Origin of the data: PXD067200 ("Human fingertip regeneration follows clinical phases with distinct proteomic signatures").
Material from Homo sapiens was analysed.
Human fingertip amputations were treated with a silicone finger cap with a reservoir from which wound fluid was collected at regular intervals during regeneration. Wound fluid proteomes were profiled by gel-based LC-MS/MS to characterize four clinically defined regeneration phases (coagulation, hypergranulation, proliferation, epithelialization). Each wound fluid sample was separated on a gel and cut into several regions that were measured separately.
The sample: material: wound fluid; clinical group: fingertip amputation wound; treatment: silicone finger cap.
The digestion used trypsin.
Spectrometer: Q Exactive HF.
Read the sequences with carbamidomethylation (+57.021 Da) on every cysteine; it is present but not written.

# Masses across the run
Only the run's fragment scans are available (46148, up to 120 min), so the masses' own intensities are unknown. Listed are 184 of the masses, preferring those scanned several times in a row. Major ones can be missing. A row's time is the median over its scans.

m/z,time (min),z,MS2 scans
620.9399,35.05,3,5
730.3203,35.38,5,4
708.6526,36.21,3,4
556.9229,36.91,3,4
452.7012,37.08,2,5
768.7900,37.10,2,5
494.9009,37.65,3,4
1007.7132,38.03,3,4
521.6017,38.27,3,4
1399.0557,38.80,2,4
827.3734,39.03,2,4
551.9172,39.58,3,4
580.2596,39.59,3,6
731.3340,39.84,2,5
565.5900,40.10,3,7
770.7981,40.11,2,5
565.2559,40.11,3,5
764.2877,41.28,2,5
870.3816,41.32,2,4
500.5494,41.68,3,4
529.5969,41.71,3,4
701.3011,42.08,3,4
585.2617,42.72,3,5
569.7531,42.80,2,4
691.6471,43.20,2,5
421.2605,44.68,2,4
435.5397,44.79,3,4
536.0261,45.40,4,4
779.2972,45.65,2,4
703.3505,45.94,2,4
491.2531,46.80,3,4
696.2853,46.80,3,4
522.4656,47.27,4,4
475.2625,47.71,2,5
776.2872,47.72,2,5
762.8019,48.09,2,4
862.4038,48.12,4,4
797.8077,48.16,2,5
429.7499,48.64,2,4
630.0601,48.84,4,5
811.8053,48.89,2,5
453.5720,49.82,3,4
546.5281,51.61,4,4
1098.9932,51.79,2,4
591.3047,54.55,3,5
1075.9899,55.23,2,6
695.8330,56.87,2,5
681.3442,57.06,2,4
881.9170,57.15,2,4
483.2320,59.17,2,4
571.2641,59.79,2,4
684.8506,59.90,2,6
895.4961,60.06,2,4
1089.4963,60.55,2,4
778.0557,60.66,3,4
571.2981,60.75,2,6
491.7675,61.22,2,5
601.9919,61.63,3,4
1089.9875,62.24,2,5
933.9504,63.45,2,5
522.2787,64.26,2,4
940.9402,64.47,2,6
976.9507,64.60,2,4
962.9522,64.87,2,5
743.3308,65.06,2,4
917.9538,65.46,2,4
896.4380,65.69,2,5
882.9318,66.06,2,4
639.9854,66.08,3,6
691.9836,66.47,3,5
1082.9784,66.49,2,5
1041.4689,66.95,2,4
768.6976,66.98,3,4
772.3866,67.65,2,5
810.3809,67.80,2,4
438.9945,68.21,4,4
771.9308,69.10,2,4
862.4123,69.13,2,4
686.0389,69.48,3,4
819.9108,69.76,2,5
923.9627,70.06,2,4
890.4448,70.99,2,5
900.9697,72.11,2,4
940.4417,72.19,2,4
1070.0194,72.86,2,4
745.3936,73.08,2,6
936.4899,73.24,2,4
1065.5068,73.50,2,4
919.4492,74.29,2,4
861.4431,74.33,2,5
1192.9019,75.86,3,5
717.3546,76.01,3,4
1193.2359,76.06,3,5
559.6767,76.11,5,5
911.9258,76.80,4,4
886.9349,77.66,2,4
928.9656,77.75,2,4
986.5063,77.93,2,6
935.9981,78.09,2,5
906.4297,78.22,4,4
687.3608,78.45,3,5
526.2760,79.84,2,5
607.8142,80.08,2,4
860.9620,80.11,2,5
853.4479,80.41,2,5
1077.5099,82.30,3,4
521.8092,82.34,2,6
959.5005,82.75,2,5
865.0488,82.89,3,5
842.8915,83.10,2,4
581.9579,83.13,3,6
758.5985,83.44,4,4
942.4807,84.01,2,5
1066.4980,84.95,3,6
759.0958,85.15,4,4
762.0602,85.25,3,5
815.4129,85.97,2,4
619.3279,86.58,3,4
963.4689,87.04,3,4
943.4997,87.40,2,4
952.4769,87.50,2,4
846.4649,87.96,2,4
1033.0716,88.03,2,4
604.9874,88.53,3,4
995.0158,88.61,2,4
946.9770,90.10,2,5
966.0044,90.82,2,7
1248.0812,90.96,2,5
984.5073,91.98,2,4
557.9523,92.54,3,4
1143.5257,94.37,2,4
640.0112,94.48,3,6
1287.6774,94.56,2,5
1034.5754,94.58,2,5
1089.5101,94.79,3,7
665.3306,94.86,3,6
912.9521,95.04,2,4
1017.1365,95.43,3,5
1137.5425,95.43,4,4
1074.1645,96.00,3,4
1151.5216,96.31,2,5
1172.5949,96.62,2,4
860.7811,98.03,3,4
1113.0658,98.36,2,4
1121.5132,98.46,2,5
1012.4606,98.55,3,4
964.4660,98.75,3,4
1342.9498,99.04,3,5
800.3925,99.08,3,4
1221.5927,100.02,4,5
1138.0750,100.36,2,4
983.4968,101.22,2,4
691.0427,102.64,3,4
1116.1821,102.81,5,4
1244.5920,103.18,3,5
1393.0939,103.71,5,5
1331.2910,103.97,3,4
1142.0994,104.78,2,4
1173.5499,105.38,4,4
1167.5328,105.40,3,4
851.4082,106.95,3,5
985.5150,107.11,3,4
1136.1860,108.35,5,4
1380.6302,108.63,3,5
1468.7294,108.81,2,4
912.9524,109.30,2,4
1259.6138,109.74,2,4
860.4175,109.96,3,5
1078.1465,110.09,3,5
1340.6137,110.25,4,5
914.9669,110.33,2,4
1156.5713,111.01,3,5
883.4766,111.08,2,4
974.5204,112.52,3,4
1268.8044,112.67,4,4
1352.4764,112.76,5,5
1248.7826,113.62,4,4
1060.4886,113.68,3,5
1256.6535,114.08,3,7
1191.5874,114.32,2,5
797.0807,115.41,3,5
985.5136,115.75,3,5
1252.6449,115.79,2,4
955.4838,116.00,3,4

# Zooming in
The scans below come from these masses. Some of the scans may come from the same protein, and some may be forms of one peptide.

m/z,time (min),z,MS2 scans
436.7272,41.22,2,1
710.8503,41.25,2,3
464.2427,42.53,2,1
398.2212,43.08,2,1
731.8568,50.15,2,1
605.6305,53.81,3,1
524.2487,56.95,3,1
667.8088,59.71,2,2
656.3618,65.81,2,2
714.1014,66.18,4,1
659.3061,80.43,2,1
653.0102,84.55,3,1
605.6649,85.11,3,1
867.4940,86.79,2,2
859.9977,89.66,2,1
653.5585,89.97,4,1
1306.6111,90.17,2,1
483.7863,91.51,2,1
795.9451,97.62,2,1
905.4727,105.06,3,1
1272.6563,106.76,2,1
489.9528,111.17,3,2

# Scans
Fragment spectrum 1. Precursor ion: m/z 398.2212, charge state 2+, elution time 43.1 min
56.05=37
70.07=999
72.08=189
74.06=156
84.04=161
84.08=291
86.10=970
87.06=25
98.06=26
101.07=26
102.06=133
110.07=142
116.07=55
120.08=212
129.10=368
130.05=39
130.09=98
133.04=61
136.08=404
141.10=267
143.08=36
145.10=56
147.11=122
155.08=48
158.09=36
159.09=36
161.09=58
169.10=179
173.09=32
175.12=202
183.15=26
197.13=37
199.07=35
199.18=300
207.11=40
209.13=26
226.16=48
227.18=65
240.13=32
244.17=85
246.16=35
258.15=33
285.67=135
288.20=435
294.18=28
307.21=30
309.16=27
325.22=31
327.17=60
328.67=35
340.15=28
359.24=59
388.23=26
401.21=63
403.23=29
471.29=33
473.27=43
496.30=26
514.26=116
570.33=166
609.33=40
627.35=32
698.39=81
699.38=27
Assignments:
  147.11 y1
  244.17 y2
  627.35 y6
  698.39 y7
  98.06 b1
  169.10 b2
  240.13 b3
  129.10 y1-H2O
  130.09 y1-NH3
  226.16 y2-H2O
  609.33 y6-H2O
  141.10 a2
  70.07 immonium P
  74.06 immonium T
  84.08 immonium K-NH3
  87.06 immonium N
Proposed peptides:
#1 (+26.02)-AAAPNTPK (50%)
#2 none of these (50%)
From: Proteoglycan 4 (PRG4, Q92954), if the peptide is right

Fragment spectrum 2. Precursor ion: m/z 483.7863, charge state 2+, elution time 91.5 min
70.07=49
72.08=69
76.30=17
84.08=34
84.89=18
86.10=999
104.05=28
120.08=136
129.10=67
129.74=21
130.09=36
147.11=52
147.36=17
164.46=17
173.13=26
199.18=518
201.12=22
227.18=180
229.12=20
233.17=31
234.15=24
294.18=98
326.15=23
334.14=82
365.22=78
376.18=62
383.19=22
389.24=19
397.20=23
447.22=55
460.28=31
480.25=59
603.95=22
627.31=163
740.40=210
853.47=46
Assignments:
  147.11 y1
  234.15 y2
  480.25 y4
  627.31 y5
  740.40 y6
  853.47 y7
  227.18 b2
  129.10 y1-H2O
  130.09 y1-NH3
  199.18 a2
  334.14 int(M(+15.99)VS)
  72.08 immonium V
  84.08 immonium K-NH3
  86.10 immonium L/I
  104.05 immonium M
  120.08 immonium F
Proposed peptides:
#1 LILFM(+15.99)VSK (99%)
From: Beta-alanine-activating enzyme (AASDH, Q4L235)

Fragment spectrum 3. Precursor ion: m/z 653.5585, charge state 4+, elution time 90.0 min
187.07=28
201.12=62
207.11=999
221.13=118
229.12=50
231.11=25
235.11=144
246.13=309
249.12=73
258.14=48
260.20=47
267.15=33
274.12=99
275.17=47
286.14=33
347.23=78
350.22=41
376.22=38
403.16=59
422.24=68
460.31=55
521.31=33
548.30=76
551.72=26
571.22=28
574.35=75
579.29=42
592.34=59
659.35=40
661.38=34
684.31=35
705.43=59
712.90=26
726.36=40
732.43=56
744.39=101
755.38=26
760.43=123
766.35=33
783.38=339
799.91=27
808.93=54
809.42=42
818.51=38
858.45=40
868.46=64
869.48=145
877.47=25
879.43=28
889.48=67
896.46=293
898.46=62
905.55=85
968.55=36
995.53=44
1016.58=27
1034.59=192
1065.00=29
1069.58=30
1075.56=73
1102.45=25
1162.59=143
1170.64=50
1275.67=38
Assignments:
  260.20 y2
  347.23 y3
  460.31 y4
  574.35 y5
  760.43 y6
  889.48 y7
  1075.56 y8
  1162.59 y9
  1275.67 y10
  1065.00 y17 2+
  235.11 b2
  755.38 y12-H2O 2+
  207.11 a2
  403.16 int(SWE)
Proposed peptides:
#1 SFFTDDDKQDHLSWEWNLSIK (99%)
From: Rho GDP-dissociation inhibitor 2 (ARHGDIB, P52566)
Probably co-isolated: VIHDNFGIVEGLM(+15.99)TTVHAITATQK (4+), giving y2 275.17, b3 350.22, y3 376.22, y5 548.30, b5 579.29, y6 661.38, b6 726.36, y7 732.43, b7 783.38, y8 869.48, b8 896.46, y9 968.55, b9 995.53

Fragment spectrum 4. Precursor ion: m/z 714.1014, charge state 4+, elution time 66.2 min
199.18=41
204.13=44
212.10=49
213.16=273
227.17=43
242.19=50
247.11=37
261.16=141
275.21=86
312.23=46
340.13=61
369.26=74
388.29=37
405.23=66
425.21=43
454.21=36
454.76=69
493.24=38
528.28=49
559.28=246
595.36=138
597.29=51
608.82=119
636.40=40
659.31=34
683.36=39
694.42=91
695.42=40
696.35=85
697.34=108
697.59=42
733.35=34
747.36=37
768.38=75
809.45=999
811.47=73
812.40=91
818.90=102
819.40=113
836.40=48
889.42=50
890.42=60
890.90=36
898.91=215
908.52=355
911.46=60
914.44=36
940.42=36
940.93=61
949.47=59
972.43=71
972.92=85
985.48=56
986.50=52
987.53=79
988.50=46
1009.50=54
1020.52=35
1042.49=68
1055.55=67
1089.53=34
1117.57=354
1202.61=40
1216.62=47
Assignments: no ion series assigned
Proposed peptides: no peptide assigned

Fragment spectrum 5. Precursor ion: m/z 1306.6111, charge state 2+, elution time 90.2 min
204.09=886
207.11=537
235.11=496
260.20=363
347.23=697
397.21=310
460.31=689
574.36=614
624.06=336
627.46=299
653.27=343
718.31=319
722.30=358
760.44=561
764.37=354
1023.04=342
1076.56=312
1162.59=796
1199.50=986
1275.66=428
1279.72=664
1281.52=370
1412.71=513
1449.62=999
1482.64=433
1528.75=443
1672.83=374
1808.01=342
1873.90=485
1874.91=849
Assignments:
  260.20 y2
  347.23 y3
  460.31 y4
  574.36 y5
  760.44 y6
  1162.59 y9
  1275.66 y10
  1412.71 y11
  764.37 y12 2+
  235.11 b2
  1199.50 b10
  1449.62 b12
  207.11 a2
Proposed peptides:
#1 SFFTDDDKQDHLSWEWNLSIK isolated at M+1 (99%)
From: Rho GDP-dissociation inhibitor 2 (ARHGDIB, P52566)

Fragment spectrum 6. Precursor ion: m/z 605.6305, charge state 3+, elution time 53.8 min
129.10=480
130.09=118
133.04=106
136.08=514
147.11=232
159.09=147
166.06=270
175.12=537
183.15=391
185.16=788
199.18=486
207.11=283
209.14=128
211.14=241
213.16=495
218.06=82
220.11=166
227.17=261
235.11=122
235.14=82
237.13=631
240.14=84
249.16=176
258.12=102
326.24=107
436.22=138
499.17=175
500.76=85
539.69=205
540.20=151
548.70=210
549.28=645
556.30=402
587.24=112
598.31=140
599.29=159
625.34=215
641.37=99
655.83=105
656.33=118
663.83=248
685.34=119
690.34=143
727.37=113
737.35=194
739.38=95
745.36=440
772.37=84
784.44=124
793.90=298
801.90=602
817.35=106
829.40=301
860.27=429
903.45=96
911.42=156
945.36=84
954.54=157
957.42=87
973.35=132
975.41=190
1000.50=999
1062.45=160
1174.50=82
Assignments:
  175.12 y1
  556.30 y4
  685.34 y5
  772.37 y6
  829.40 y7
  1174.50 y10
  641.37 b5
  211.14 b2-NH3
  133.04 immonium C(cam)
  159.09 immonium W
Proposed peptides:
#1 KVNWIGCQGSEPHFR (90%)
From: Sulfhydryl oxidase 1 (QSOX1, O00391)

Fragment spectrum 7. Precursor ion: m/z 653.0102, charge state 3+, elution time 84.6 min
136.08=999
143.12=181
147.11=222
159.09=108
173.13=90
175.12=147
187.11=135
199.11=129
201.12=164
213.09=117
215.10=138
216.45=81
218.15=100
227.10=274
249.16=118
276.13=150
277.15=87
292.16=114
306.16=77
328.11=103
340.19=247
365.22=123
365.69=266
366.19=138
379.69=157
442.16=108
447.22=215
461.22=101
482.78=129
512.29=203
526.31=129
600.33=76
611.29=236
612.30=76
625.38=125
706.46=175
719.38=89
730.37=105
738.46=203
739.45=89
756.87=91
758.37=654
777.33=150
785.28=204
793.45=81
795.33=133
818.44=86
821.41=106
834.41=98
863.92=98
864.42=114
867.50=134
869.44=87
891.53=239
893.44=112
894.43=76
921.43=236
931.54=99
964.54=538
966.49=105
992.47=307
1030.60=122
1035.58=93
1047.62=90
Assignments:
  147.11 y1
  218.15 y2
  719.38 y6
  461.22 y8 2+
  869.44 b15 2+
  201.12 a2
Proposed peptides:
#1 LDIDLTHLIDSCVNKAK isolated at M+2 (35%)
#2 none of these (65%)
From: Protein diaphanous homolog 2 (DIAPH2, O60879), if the peptide is right

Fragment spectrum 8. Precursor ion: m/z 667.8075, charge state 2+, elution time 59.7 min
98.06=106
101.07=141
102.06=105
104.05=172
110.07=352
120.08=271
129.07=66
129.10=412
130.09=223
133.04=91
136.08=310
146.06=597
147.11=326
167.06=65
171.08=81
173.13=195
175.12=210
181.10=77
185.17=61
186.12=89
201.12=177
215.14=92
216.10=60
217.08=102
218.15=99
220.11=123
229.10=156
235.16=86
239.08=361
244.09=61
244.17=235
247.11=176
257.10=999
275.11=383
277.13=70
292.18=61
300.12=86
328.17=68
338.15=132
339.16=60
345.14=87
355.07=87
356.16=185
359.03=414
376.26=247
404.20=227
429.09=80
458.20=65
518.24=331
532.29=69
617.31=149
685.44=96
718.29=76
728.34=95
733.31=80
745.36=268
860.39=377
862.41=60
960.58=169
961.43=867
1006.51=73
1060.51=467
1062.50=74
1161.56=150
Assignments:
  147.11 y1
  244.17 y2
  404.20 y3
  518.24 y4
  617.31 y5
  745.36 y6
  860.39 y7
  961.43 y8
  1060.51 y9
  1161.56 y10
  275.11 b2
  129.10 y1-H2O
  130.09 y1-NH3
  728.34 y6-NH3
  257.10 b2-H2O
  356.16 b3-H2O
  146.06 a1
  247.11 a2
  173.13 int(TV-CO)
  201.12 int(TV)
  216.10 int(DQ-CO)
  217.08 int(TD)
  244.09 int(DQ)
  345.14 int(TDQ)
  101.07 immonium Q
  104.05 immonium M
  133.04 immonium C(cam)
Proposed peptides:
#1 (+42.01)-MTVTDQVNCPK (85%)
#2 none of these (15%)
From: Apolipoprotein D (APOD, P05090)

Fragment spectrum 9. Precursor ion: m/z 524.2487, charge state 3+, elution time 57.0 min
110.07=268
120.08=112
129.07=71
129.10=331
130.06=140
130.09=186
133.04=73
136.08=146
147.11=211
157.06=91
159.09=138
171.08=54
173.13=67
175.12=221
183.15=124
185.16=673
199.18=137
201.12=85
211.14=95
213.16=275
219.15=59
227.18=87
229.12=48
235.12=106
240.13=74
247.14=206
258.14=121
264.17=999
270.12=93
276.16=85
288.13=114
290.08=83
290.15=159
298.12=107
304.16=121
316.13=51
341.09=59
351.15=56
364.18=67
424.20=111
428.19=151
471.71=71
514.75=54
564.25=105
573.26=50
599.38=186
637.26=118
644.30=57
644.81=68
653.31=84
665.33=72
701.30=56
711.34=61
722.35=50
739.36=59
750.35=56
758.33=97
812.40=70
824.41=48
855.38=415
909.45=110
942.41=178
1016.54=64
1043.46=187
Assignments:
  175.12 y1
  304.16 y2
  564.25 y4
  701.30 y5
  351.15 y5 2+
  758.33 y6
  855.38 y7
  428.19 y7 2+
  942.41 y8
  471.71 y8 2+
  1043.46 y9
  213.16 b2
  185.16 a2
  110.07 immonium H
  159.09 immonium W
Proposed peptides:
#1 LVEWTSPGHMEER (99%)
From: Serpin B13 (SERPINB13, Q9UIV8)

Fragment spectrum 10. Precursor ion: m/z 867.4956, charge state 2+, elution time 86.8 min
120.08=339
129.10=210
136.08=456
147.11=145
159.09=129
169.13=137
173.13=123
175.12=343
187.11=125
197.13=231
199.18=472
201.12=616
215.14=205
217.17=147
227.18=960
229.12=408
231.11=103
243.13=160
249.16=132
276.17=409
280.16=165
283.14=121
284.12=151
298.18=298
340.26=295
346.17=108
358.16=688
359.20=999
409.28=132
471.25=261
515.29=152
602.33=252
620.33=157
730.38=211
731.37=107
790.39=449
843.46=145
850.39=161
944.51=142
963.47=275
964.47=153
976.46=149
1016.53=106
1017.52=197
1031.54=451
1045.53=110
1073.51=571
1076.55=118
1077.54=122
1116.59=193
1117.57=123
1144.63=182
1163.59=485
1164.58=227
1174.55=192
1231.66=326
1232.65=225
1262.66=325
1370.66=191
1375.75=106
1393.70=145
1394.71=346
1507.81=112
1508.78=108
Assignments:
  175.12 y1
  359.20 y3
  515.29 y5
  602.33 y6
  731.37 y7
  1231.66 y12
  1507.81 y14
  227.18 b2
  340.26 b3
  199.18 a2
  136.08 immonium Y
Proposed peptides:
#1 LLIYKASTLESGVPSR (98%)

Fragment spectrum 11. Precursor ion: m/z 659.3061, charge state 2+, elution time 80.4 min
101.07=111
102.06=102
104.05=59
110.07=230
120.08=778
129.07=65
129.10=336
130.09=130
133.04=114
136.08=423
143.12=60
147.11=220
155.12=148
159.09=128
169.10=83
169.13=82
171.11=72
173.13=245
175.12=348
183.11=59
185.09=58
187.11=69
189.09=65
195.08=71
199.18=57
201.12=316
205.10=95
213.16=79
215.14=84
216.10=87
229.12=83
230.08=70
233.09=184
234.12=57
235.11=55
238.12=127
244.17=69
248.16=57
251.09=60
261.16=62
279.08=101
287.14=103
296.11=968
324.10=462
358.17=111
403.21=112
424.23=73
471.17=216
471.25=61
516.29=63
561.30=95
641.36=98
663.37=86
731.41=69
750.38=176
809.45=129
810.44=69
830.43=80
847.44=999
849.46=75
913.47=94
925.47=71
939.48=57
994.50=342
Assignments:
  175.12 y1
  403.21 y4
  516.29 y5
  663.37 y6
  750.38 y7
  847.44 y8
  424.23 y8 2+
  994.50 y9
  324.10 b2
  471.17 b3
  133.04 a1
  296.11 a2
  143.12 int(LG-CO)
  171.11 int(LG)
  185.09 int(PS)
  235.11 int(SF)
  261.16 int(FL)
  120.08 immonium F
  136.08 immonium Y
Proposed peptides:
#1 CYFPSFLGGNR (99%)
From: Alkaline ceramidase 1 (ACER1, Q8TDN7)

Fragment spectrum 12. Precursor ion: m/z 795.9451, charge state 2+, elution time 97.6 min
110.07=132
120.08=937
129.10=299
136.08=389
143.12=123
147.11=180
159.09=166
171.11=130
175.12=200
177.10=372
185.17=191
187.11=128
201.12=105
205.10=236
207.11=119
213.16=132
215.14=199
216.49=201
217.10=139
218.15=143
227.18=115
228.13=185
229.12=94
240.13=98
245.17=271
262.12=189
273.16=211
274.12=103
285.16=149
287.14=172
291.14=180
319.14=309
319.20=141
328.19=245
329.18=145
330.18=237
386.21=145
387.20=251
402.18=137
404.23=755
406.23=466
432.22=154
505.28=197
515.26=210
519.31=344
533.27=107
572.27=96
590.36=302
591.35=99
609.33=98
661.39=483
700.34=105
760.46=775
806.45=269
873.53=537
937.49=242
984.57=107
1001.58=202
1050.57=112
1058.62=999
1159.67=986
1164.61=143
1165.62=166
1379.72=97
Assignments:
  147.11 y1
  218.15 y2
  319.20 y3
  406.23 y4
  519.31 y5
  590.36 y6
  661.39 y7
  760.46 y8
  873.53 y9
  1001.58 y10
  1058.62 y11
  1159.67 y12
  205.10 b2
  262.12 b3
  319.14 b4
  432.22 b5
  533.27 b6
  129.10 y1-H2O
  201.12 y2-NH3
  984.57 y10-NH3
  515.26 b6-H2O
  572.27 b7-H2O
  700.34 b8-H2O
  177.10 a2
  291.14 a4
  404.23 a5
  505.28 a6
  143.12 int(GL-CO)
  171.11 int(GL)
  185.17 int(IV-CO)
  213.16 int(IV)
  215.14 int(LT)
  228.13 int(GGL)
  287.14 int(TGQ)
  120.08 immonium F
Proposed peptides:
#1 GFGGLTGQIVAALSTAK (99%)
From: Proteoglycan 4 (PRG4, Q92954)

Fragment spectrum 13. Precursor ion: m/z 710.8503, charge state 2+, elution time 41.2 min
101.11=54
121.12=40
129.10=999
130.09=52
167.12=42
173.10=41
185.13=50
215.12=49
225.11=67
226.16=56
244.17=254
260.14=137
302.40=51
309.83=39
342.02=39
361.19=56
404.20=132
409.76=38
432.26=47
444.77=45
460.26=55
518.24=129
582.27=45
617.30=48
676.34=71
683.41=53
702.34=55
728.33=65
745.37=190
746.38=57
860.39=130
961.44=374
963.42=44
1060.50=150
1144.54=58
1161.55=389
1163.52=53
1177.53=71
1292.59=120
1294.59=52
Compared with scan 8, the neutral mass is about 86.09 Da heavier. Recurring here: scan 8's y3, y4, y5, y6, y7, y8, y9 and y10. Shifted by that mass: that scan's b2 to 361.19 (b3 here).
Assignments:
  244.17 y2
  404.20 y3
  518.24 y4
  617.30 y5
  745.37 y6
  860.39 y7
  961.44 y8
  1060.50 y9
  1161.55 y10
  1292.59 y11
  260.14 b2
  361.19 b3
  460.26 b4
  676.34 b6
  1177.53 b10
  129.10 y1-H2O
  130.09 y1-NH3
  226.16 y2-H2O
  728.33 y6-NH3
  1144.54 y10-NH3
  101.11 a1
  702.34 precursor-NH3 2+
Proposed peptides:
#1 KMTVTDQVNCPK (99%)
From: Apolipoprotein D (APOD, P05090)

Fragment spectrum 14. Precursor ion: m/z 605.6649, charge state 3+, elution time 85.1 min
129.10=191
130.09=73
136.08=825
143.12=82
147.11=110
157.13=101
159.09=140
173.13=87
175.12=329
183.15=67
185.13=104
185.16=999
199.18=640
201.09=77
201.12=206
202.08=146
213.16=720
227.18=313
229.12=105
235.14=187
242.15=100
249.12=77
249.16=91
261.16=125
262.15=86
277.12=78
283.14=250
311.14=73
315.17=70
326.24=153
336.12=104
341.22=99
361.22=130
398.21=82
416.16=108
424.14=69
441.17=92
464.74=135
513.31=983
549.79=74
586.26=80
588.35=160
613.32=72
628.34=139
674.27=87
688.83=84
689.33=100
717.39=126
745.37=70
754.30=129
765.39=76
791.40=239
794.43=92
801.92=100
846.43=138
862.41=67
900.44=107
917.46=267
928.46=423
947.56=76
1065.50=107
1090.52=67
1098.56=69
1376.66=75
Assignments:
  175.12 y1
  513.31 y4
  628.34 y5
  791.40 y6
  928.46 y7
  464.74 y7 2+
  1098.56 y9
  549.79 y9 2+
  1376.66 y11
  688.83 y11 2+
  745.37 y12 2+
  801.92 y13 2+
  213.16 b2
  326.24 b3
  185.16 a2
  199.18 int(LL-CO)
  227.18 int(LL)
  242.15 int(LQ)
  336.12 int(YDG)
  416.16 int(HYD)
  136.08 immonium Y
  689.33 y11 2+ iso1
Proposed peptides:
#1 VLLIYDGIHYDPLQR (99%)
From: Ubiquitin thioesterase OTU1 (YOD1, Q5VVQ6)

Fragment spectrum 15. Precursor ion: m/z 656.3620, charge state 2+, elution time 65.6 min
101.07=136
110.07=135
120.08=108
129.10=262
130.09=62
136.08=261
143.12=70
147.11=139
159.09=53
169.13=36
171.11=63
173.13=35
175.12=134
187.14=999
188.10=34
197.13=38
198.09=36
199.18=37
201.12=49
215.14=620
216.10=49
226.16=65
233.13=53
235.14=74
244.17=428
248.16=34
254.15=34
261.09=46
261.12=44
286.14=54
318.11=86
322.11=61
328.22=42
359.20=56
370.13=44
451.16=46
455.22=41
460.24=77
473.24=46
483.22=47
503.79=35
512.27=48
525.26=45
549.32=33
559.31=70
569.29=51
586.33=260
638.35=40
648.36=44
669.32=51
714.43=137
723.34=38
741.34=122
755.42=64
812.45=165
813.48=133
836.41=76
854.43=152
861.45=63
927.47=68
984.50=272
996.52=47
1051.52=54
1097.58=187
Assignments:
  147.11 y1
  244.17 y2
  460.24 y4
  559.31 y5
  755.42 y7
  812.45 y8
  927.47 y9
  984.50 y10
  1097.58 y11
  215.14 b2
  328.22 b3
  129.10 y1-H2O
  130.09 y1-NH3
  226.16 y2-H2O
  197.13 b2-H2O
  187.14 a2
  143.12 int(LG-CO)
  171.11 int(LG)
  173.13 int(VT-CO)
  201.12 int(VT)
  254.15 int(GPV)
  286.14 int(LGD)
  512.27 int(PVVTD)
Proposed peptides:
#1 TLLGDGPVVTDPK (99%)
From: Rho GDP-dissociation inhibitor 2 (ARHGDIB, P52566)

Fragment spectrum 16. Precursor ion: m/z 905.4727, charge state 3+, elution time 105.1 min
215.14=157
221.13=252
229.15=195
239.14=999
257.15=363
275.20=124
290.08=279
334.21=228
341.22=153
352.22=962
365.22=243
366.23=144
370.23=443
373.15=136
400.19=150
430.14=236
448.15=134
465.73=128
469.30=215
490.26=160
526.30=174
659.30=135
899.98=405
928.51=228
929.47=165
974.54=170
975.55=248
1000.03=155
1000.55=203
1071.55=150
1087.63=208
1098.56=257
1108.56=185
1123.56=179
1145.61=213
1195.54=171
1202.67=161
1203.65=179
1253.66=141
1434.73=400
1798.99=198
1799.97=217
Assignments:
  275.20 y2
  974.54 y9
  1087.63 y10
  1202.67 y11
  1434.73 y13
  1798.99 y17
  899.98 y17 2+
  1123.56 y21 2+
  257.15 b2
  370.23 b3
  469.30 b4
  239.14 b2-H2O
  352.22 b3-H2O
  229.15 a2
  215.14 int(TL)
  290.08 int(CE)
  448.15 int(CESA)
Proposed peptides:
#1 (+42.01)-LTLVCESAPGPITMDLTGDLEALKK (40%)
#2 none of these (60%)
From: Rho GDP-dissociation inhibitor 2 (ARHGDIB, P52566), if the peptide is right

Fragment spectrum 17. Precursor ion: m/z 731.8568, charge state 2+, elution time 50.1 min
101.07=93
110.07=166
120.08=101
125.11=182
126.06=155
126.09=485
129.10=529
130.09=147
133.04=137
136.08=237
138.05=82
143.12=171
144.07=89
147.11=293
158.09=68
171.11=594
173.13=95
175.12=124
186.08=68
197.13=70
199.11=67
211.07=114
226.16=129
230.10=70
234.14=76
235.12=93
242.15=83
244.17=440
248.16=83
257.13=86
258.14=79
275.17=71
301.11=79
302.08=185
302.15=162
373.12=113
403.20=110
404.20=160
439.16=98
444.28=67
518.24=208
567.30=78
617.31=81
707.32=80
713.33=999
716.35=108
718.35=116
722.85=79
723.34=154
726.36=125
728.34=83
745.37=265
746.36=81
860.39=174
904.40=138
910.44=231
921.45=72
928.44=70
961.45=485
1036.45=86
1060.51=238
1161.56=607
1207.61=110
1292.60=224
Compared with scan 13, the neutral mass is about 42.01 Da heavier. The peaks in common include scan 13's y4, y5, y6, y7, y8, y9, y10 and y11. Moved by the same mass: scan 13's b2 to 302.15, b3 to 403.20, b6 to 718.35.
Assignments:
  147.11 y1
  244.17 y2
  404.20 y3
  518.24 y4
  617.31 y5
  745.37 y6
  860.39 y7
  961.45 y8
  1060.51 y9
  1161.56 y10
  1292.60 y11
  171.11 b1
  302.15 b2
  403.20 b3
  718.35 b6
  129.10 y1-H2O
  130.09 y1-NH3
  226.16 y2-H2O
  728.34 y6-NH3
  928.44 b8-NH3
  143.12 a1
  722.85 precursor-H2O 2+
  723.34 precursor-NH3 2+
  101.07 immonium Q
  133.04 immonium C(cam)
Proposed peptides:
#1 (+42.01)-KMTVTDQVNCPK (85%)
#2 K(+42.01)MTVTDQVNCPK (5%)
Too few site-determining ions to place the modification firmly.
From: Apolipoprotein D (APOD, P05090)

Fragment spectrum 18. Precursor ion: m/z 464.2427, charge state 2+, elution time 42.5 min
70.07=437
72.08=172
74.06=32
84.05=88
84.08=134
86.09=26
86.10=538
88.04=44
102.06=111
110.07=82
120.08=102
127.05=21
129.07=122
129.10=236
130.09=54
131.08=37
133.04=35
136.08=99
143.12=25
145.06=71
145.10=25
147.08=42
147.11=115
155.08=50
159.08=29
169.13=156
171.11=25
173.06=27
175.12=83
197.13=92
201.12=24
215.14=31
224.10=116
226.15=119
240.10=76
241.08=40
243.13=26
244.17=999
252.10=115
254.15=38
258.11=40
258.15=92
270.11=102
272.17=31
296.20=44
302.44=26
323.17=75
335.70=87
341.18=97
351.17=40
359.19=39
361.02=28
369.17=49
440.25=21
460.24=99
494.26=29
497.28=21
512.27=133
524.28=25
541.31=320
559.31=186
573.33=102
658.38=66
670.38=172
Against scan 15, the neutral mass is about 384.24 Da lighter. Recurring here: that scan's y1, y2, y4 and y5.
Assignments:
  147.11 y1
  244.17 y2
  359.19 y3
  460.24 y4
  559.31 y5
  658.38 y6
  173.06 b2
  270.11 b3
  369.17 b4
  129.10 y1-H2O
  130.09 y1-NH3
  226.15 y2-H2O
  341.18 y3-H2O
  252.10 b3-H2O
  351.17 b4-H2O
  88.04 a1
  145.06 a2
  155.08 int(GP)
  169.13 int(PV-CO)
  197.13 int(PV)
  201.12 int(VT)
  254.15 int(GPV)
  296.20 int(PVV)
  512.27 int(PVVTD)
  70.07 immonium P
  72.08 immonium V
  74.06 immonium T
  84.08 immonium K-NH3
Proposed peptides:
#1 DGPVVTDPK (99%)
From: Rho GDP-dissociation inhibitor 2 (ARHGDIB, P52566)

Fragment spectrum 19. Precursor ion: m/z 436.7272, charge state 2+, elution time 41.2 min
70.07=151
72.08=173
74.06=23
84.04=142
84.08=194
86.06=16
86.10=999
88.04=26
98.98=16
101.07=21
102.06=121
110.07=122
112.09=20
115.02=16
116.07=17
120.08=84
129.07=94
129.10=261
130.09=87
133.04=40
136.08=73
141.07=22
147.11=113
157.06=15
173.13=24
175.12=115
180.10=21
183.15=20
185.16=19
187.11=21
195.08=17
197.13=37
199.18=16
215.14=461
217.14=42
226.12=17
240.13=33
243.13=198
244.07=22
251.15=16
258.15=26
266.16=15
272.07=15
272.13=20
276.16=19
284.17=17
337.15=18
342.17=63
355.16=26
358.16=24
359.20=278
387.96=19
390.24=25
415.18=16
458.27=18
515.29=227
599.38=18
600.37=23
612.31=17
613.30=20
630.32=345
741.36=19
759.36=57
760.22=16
Assignments:
  175.12 y1
  359.20 y3
  458.27 y4
  515.29 y5
  258.15 y5 2+
  630.32 y6
  759.36 y7
  243.13 b2
  358.16 b3
  415.18 b4
  342.17 y3-NH3
  612.31 y6-H2O
  613.30 y6-NH3
  741.36 y7-H2O
  215.14 a2
  197.13 int(VP)
  272.13 int(DGV)
  70.07 immonium P
  72.08 immonium V
  84.04 immonium E-H2O
  86.10 immonium L/I
  88.04 immonium D
  102.06 immonium E
  112.09 immonium R-NH3
Proposed peptides:
#1 LEDGVPSR (99%)

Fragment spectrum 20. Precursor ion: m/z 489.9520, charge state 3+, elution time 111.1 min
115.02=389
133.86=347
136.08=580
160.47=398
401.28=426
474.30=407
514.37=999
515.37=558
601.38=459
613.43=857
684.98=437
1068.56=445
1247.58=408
Assignments: no ion series assigned
Proposed peptides: unassigned

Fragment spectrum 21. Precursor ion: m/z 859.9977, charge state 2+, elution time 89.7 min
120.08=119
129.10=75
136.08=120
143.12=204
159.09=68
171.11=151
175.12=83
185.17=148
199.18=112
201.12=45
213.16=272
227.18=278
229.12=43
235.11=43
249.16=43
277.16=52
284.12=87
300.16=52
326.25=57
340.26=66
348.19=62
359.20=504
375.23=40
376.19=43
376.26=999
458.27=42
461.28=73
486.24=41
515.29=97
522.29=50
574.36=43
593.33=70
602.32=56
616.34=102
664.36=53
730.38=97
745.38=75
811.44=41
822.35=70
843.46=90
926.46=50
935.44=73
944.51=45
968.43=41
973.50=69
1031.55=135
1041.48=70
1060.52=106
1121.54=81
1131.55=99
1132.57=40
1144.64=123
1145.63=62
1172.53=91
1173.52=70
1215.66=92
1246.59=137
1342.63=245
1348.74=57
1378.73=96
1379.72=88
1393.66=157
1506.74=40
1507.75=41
Assignments:
  175.12 y1
  359.20 y3
  515.29 y5
  602.32 y6
  1379.72 y13
  227.18 b2
  340.26 b3
  199.18 a2
  136.08 immonium Y
Proposed peptides:
#1 LLIKYASQSISGVPSR (90%)
From: Immunoglobulin kappa variable 6D-21 (IGKV6D-21, A0A0A0MT36) (or a close relative)

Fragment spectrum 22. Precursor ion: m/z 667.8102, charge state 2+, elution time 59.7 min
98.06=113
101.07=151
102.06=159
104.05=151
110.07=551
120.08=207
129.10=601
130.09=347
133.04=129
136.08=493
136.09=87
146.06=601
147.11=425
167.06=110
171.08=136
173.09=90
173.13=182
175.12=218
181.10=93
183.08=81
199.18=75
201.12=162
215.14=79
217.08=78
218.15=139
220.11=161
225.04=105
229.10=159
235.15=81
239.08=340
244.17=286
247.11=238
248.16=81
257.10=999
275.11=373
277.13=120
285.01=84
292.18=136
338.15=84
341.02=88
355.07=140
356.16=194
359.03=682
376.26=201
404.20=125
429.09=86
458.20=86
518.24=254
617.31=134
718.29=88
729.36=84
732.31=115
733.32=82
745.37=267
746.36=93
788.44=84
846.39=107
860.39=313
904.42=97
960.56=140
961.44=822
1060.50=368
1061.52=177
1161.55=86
Same precursor as scan 8 and at about the same time. A modification may sit on another residue here, which would move the fragments between the two sites. Recurring here: scan 8's y3, y4, y5, y6, y7, y8, y9 and y10.
Assignments:
  147.11 y1
  244.17 y2
  404.20 y3
  518.24 y4
  617.31 y5
  745.37 y6
  860.39 y7
  961.44 y8
  1060.50 y9
  1161.55 y10
  275.11 b2
  129.10 y1-H2O
  130.09 y1-NH3
  257.10 b2-H2O
  356.16 b3-H2O
  146.06 a1
  247.11 a2
  173.13 int(TV-CO)
  201.12 int(TV)
  217.08 int(TD)
  101.07 immonium Q
  104.05 immonium M
  133.04 immonium C(cam)
Proposed peptides:
#1 (+26.02)-M(+15.99)TVTDQVNCPK (85%)
#2 none of these (15%)
From: Apolipoprotein D (APOD, P05090)

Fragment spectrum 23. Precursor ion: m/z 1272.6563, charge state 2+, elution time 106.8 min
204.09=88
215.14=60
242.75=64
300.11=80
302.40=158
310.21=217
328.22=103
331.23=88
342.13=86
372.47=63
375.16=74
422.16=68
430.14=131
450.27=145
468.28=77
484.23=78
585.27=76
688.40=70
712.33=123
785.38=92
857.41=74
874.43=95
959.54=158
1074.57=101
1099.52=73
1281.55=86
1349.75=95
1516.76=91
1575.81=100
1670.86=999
Assignments:
  331.23 y3
  959.54 y9
  1074.57 y10
  1516.76 y14
  1670.86 y16
  215.14 b2
  328.22 b3
  874.43 b8
  310.21 b3-H2O
  785.38 b7-H2O
Proposed peptides:
#1 LTLVCESAPGPITMDLTGDLEALK (90%)
From: Rho GDP-dissociation inhibitor 2 (ARHGDIB, P52566)

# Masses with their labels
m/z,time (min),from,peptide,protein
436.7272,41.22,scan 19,LEDGVPSR,-
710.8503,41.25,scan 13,KMTVTDQVNCPK,APOD
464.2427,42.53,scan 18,DGPVVTDPK,ARHGDIB
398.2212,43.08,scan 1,(+26.02)-AAAPNTPK (uncertain),"PRG4, if the peptide is right"
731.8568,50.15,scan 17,(+42.01)-KMTVTDQVNCPK (site uncertain),APOD
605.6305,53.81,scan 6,KVNWIGCQGSEPHFR,QSOX1
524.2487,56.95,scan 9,LVEWTSPGHMEER,SERPINB13
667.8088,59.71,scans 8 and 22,(+26.02)-M(+15.99)TVTDQVNCPK,APOD
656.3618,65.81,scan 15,TLLGDGPVVTDPK,ARHGDIB
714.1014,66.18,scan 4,unknown,-
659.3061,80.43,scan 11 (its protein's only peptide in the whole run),CYFPSFLGGNR,ACER1 (rests on one peptide)
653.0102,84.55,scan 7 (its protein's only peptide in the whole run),LDIDLTHLIDSCVNKAK isolated at M+2 (only a guess),"DIAPH2, if the peptide is right (rests on one peptide)"
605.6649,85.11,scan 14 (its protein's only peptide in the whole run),VLLIYDGIHYDPLQR,YOD1 (rests on one peptide)
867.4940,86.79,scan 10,LLIYKASTLESGVPSR,-
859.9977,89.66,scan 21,LLIKYASQSISGVPSR,IGKV6D-21 (or a close relative)
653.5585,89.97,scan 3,SFFTDDDKQDHLSWEWNLSIK,ARHGDIB
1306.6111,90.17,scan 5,SFFTDDDKQDHLSWEWNLSIK isolated at M+1,ARHGDIB
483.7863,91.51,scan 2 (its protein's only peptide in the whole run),LILFM(+15.99)VSK,AASDH (rests on one peptide)
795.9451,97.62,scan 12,GFGGLTGQIVAALSTAK,PRG4
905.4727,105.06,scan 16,(+42.01)-LTLVCESAPGPITMDLTGDLEALKK (only a guess),"ARHGDIB, if the peptide is right"
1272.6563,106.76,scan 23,LTLVCESAPGPITMDLTGDLEALK,ARHGDIB
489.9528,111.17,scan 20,unknown,-

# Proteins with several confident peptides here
- Scans 3, 5, 15, 18 and 23: 4 peptides of Rho GDP-dissociation inhibitor 2 (ARHGDIB, P52566). These scans cover residues 51-63, 72-95 and 176-196 of its 201 residues. Scan 16 may belong here too.
- Scans 8, 13, 17 and 22: 2 peptides of Apolipoprotein D (APOD, P05090). These scans cover residues 176-187 of its 189 residues.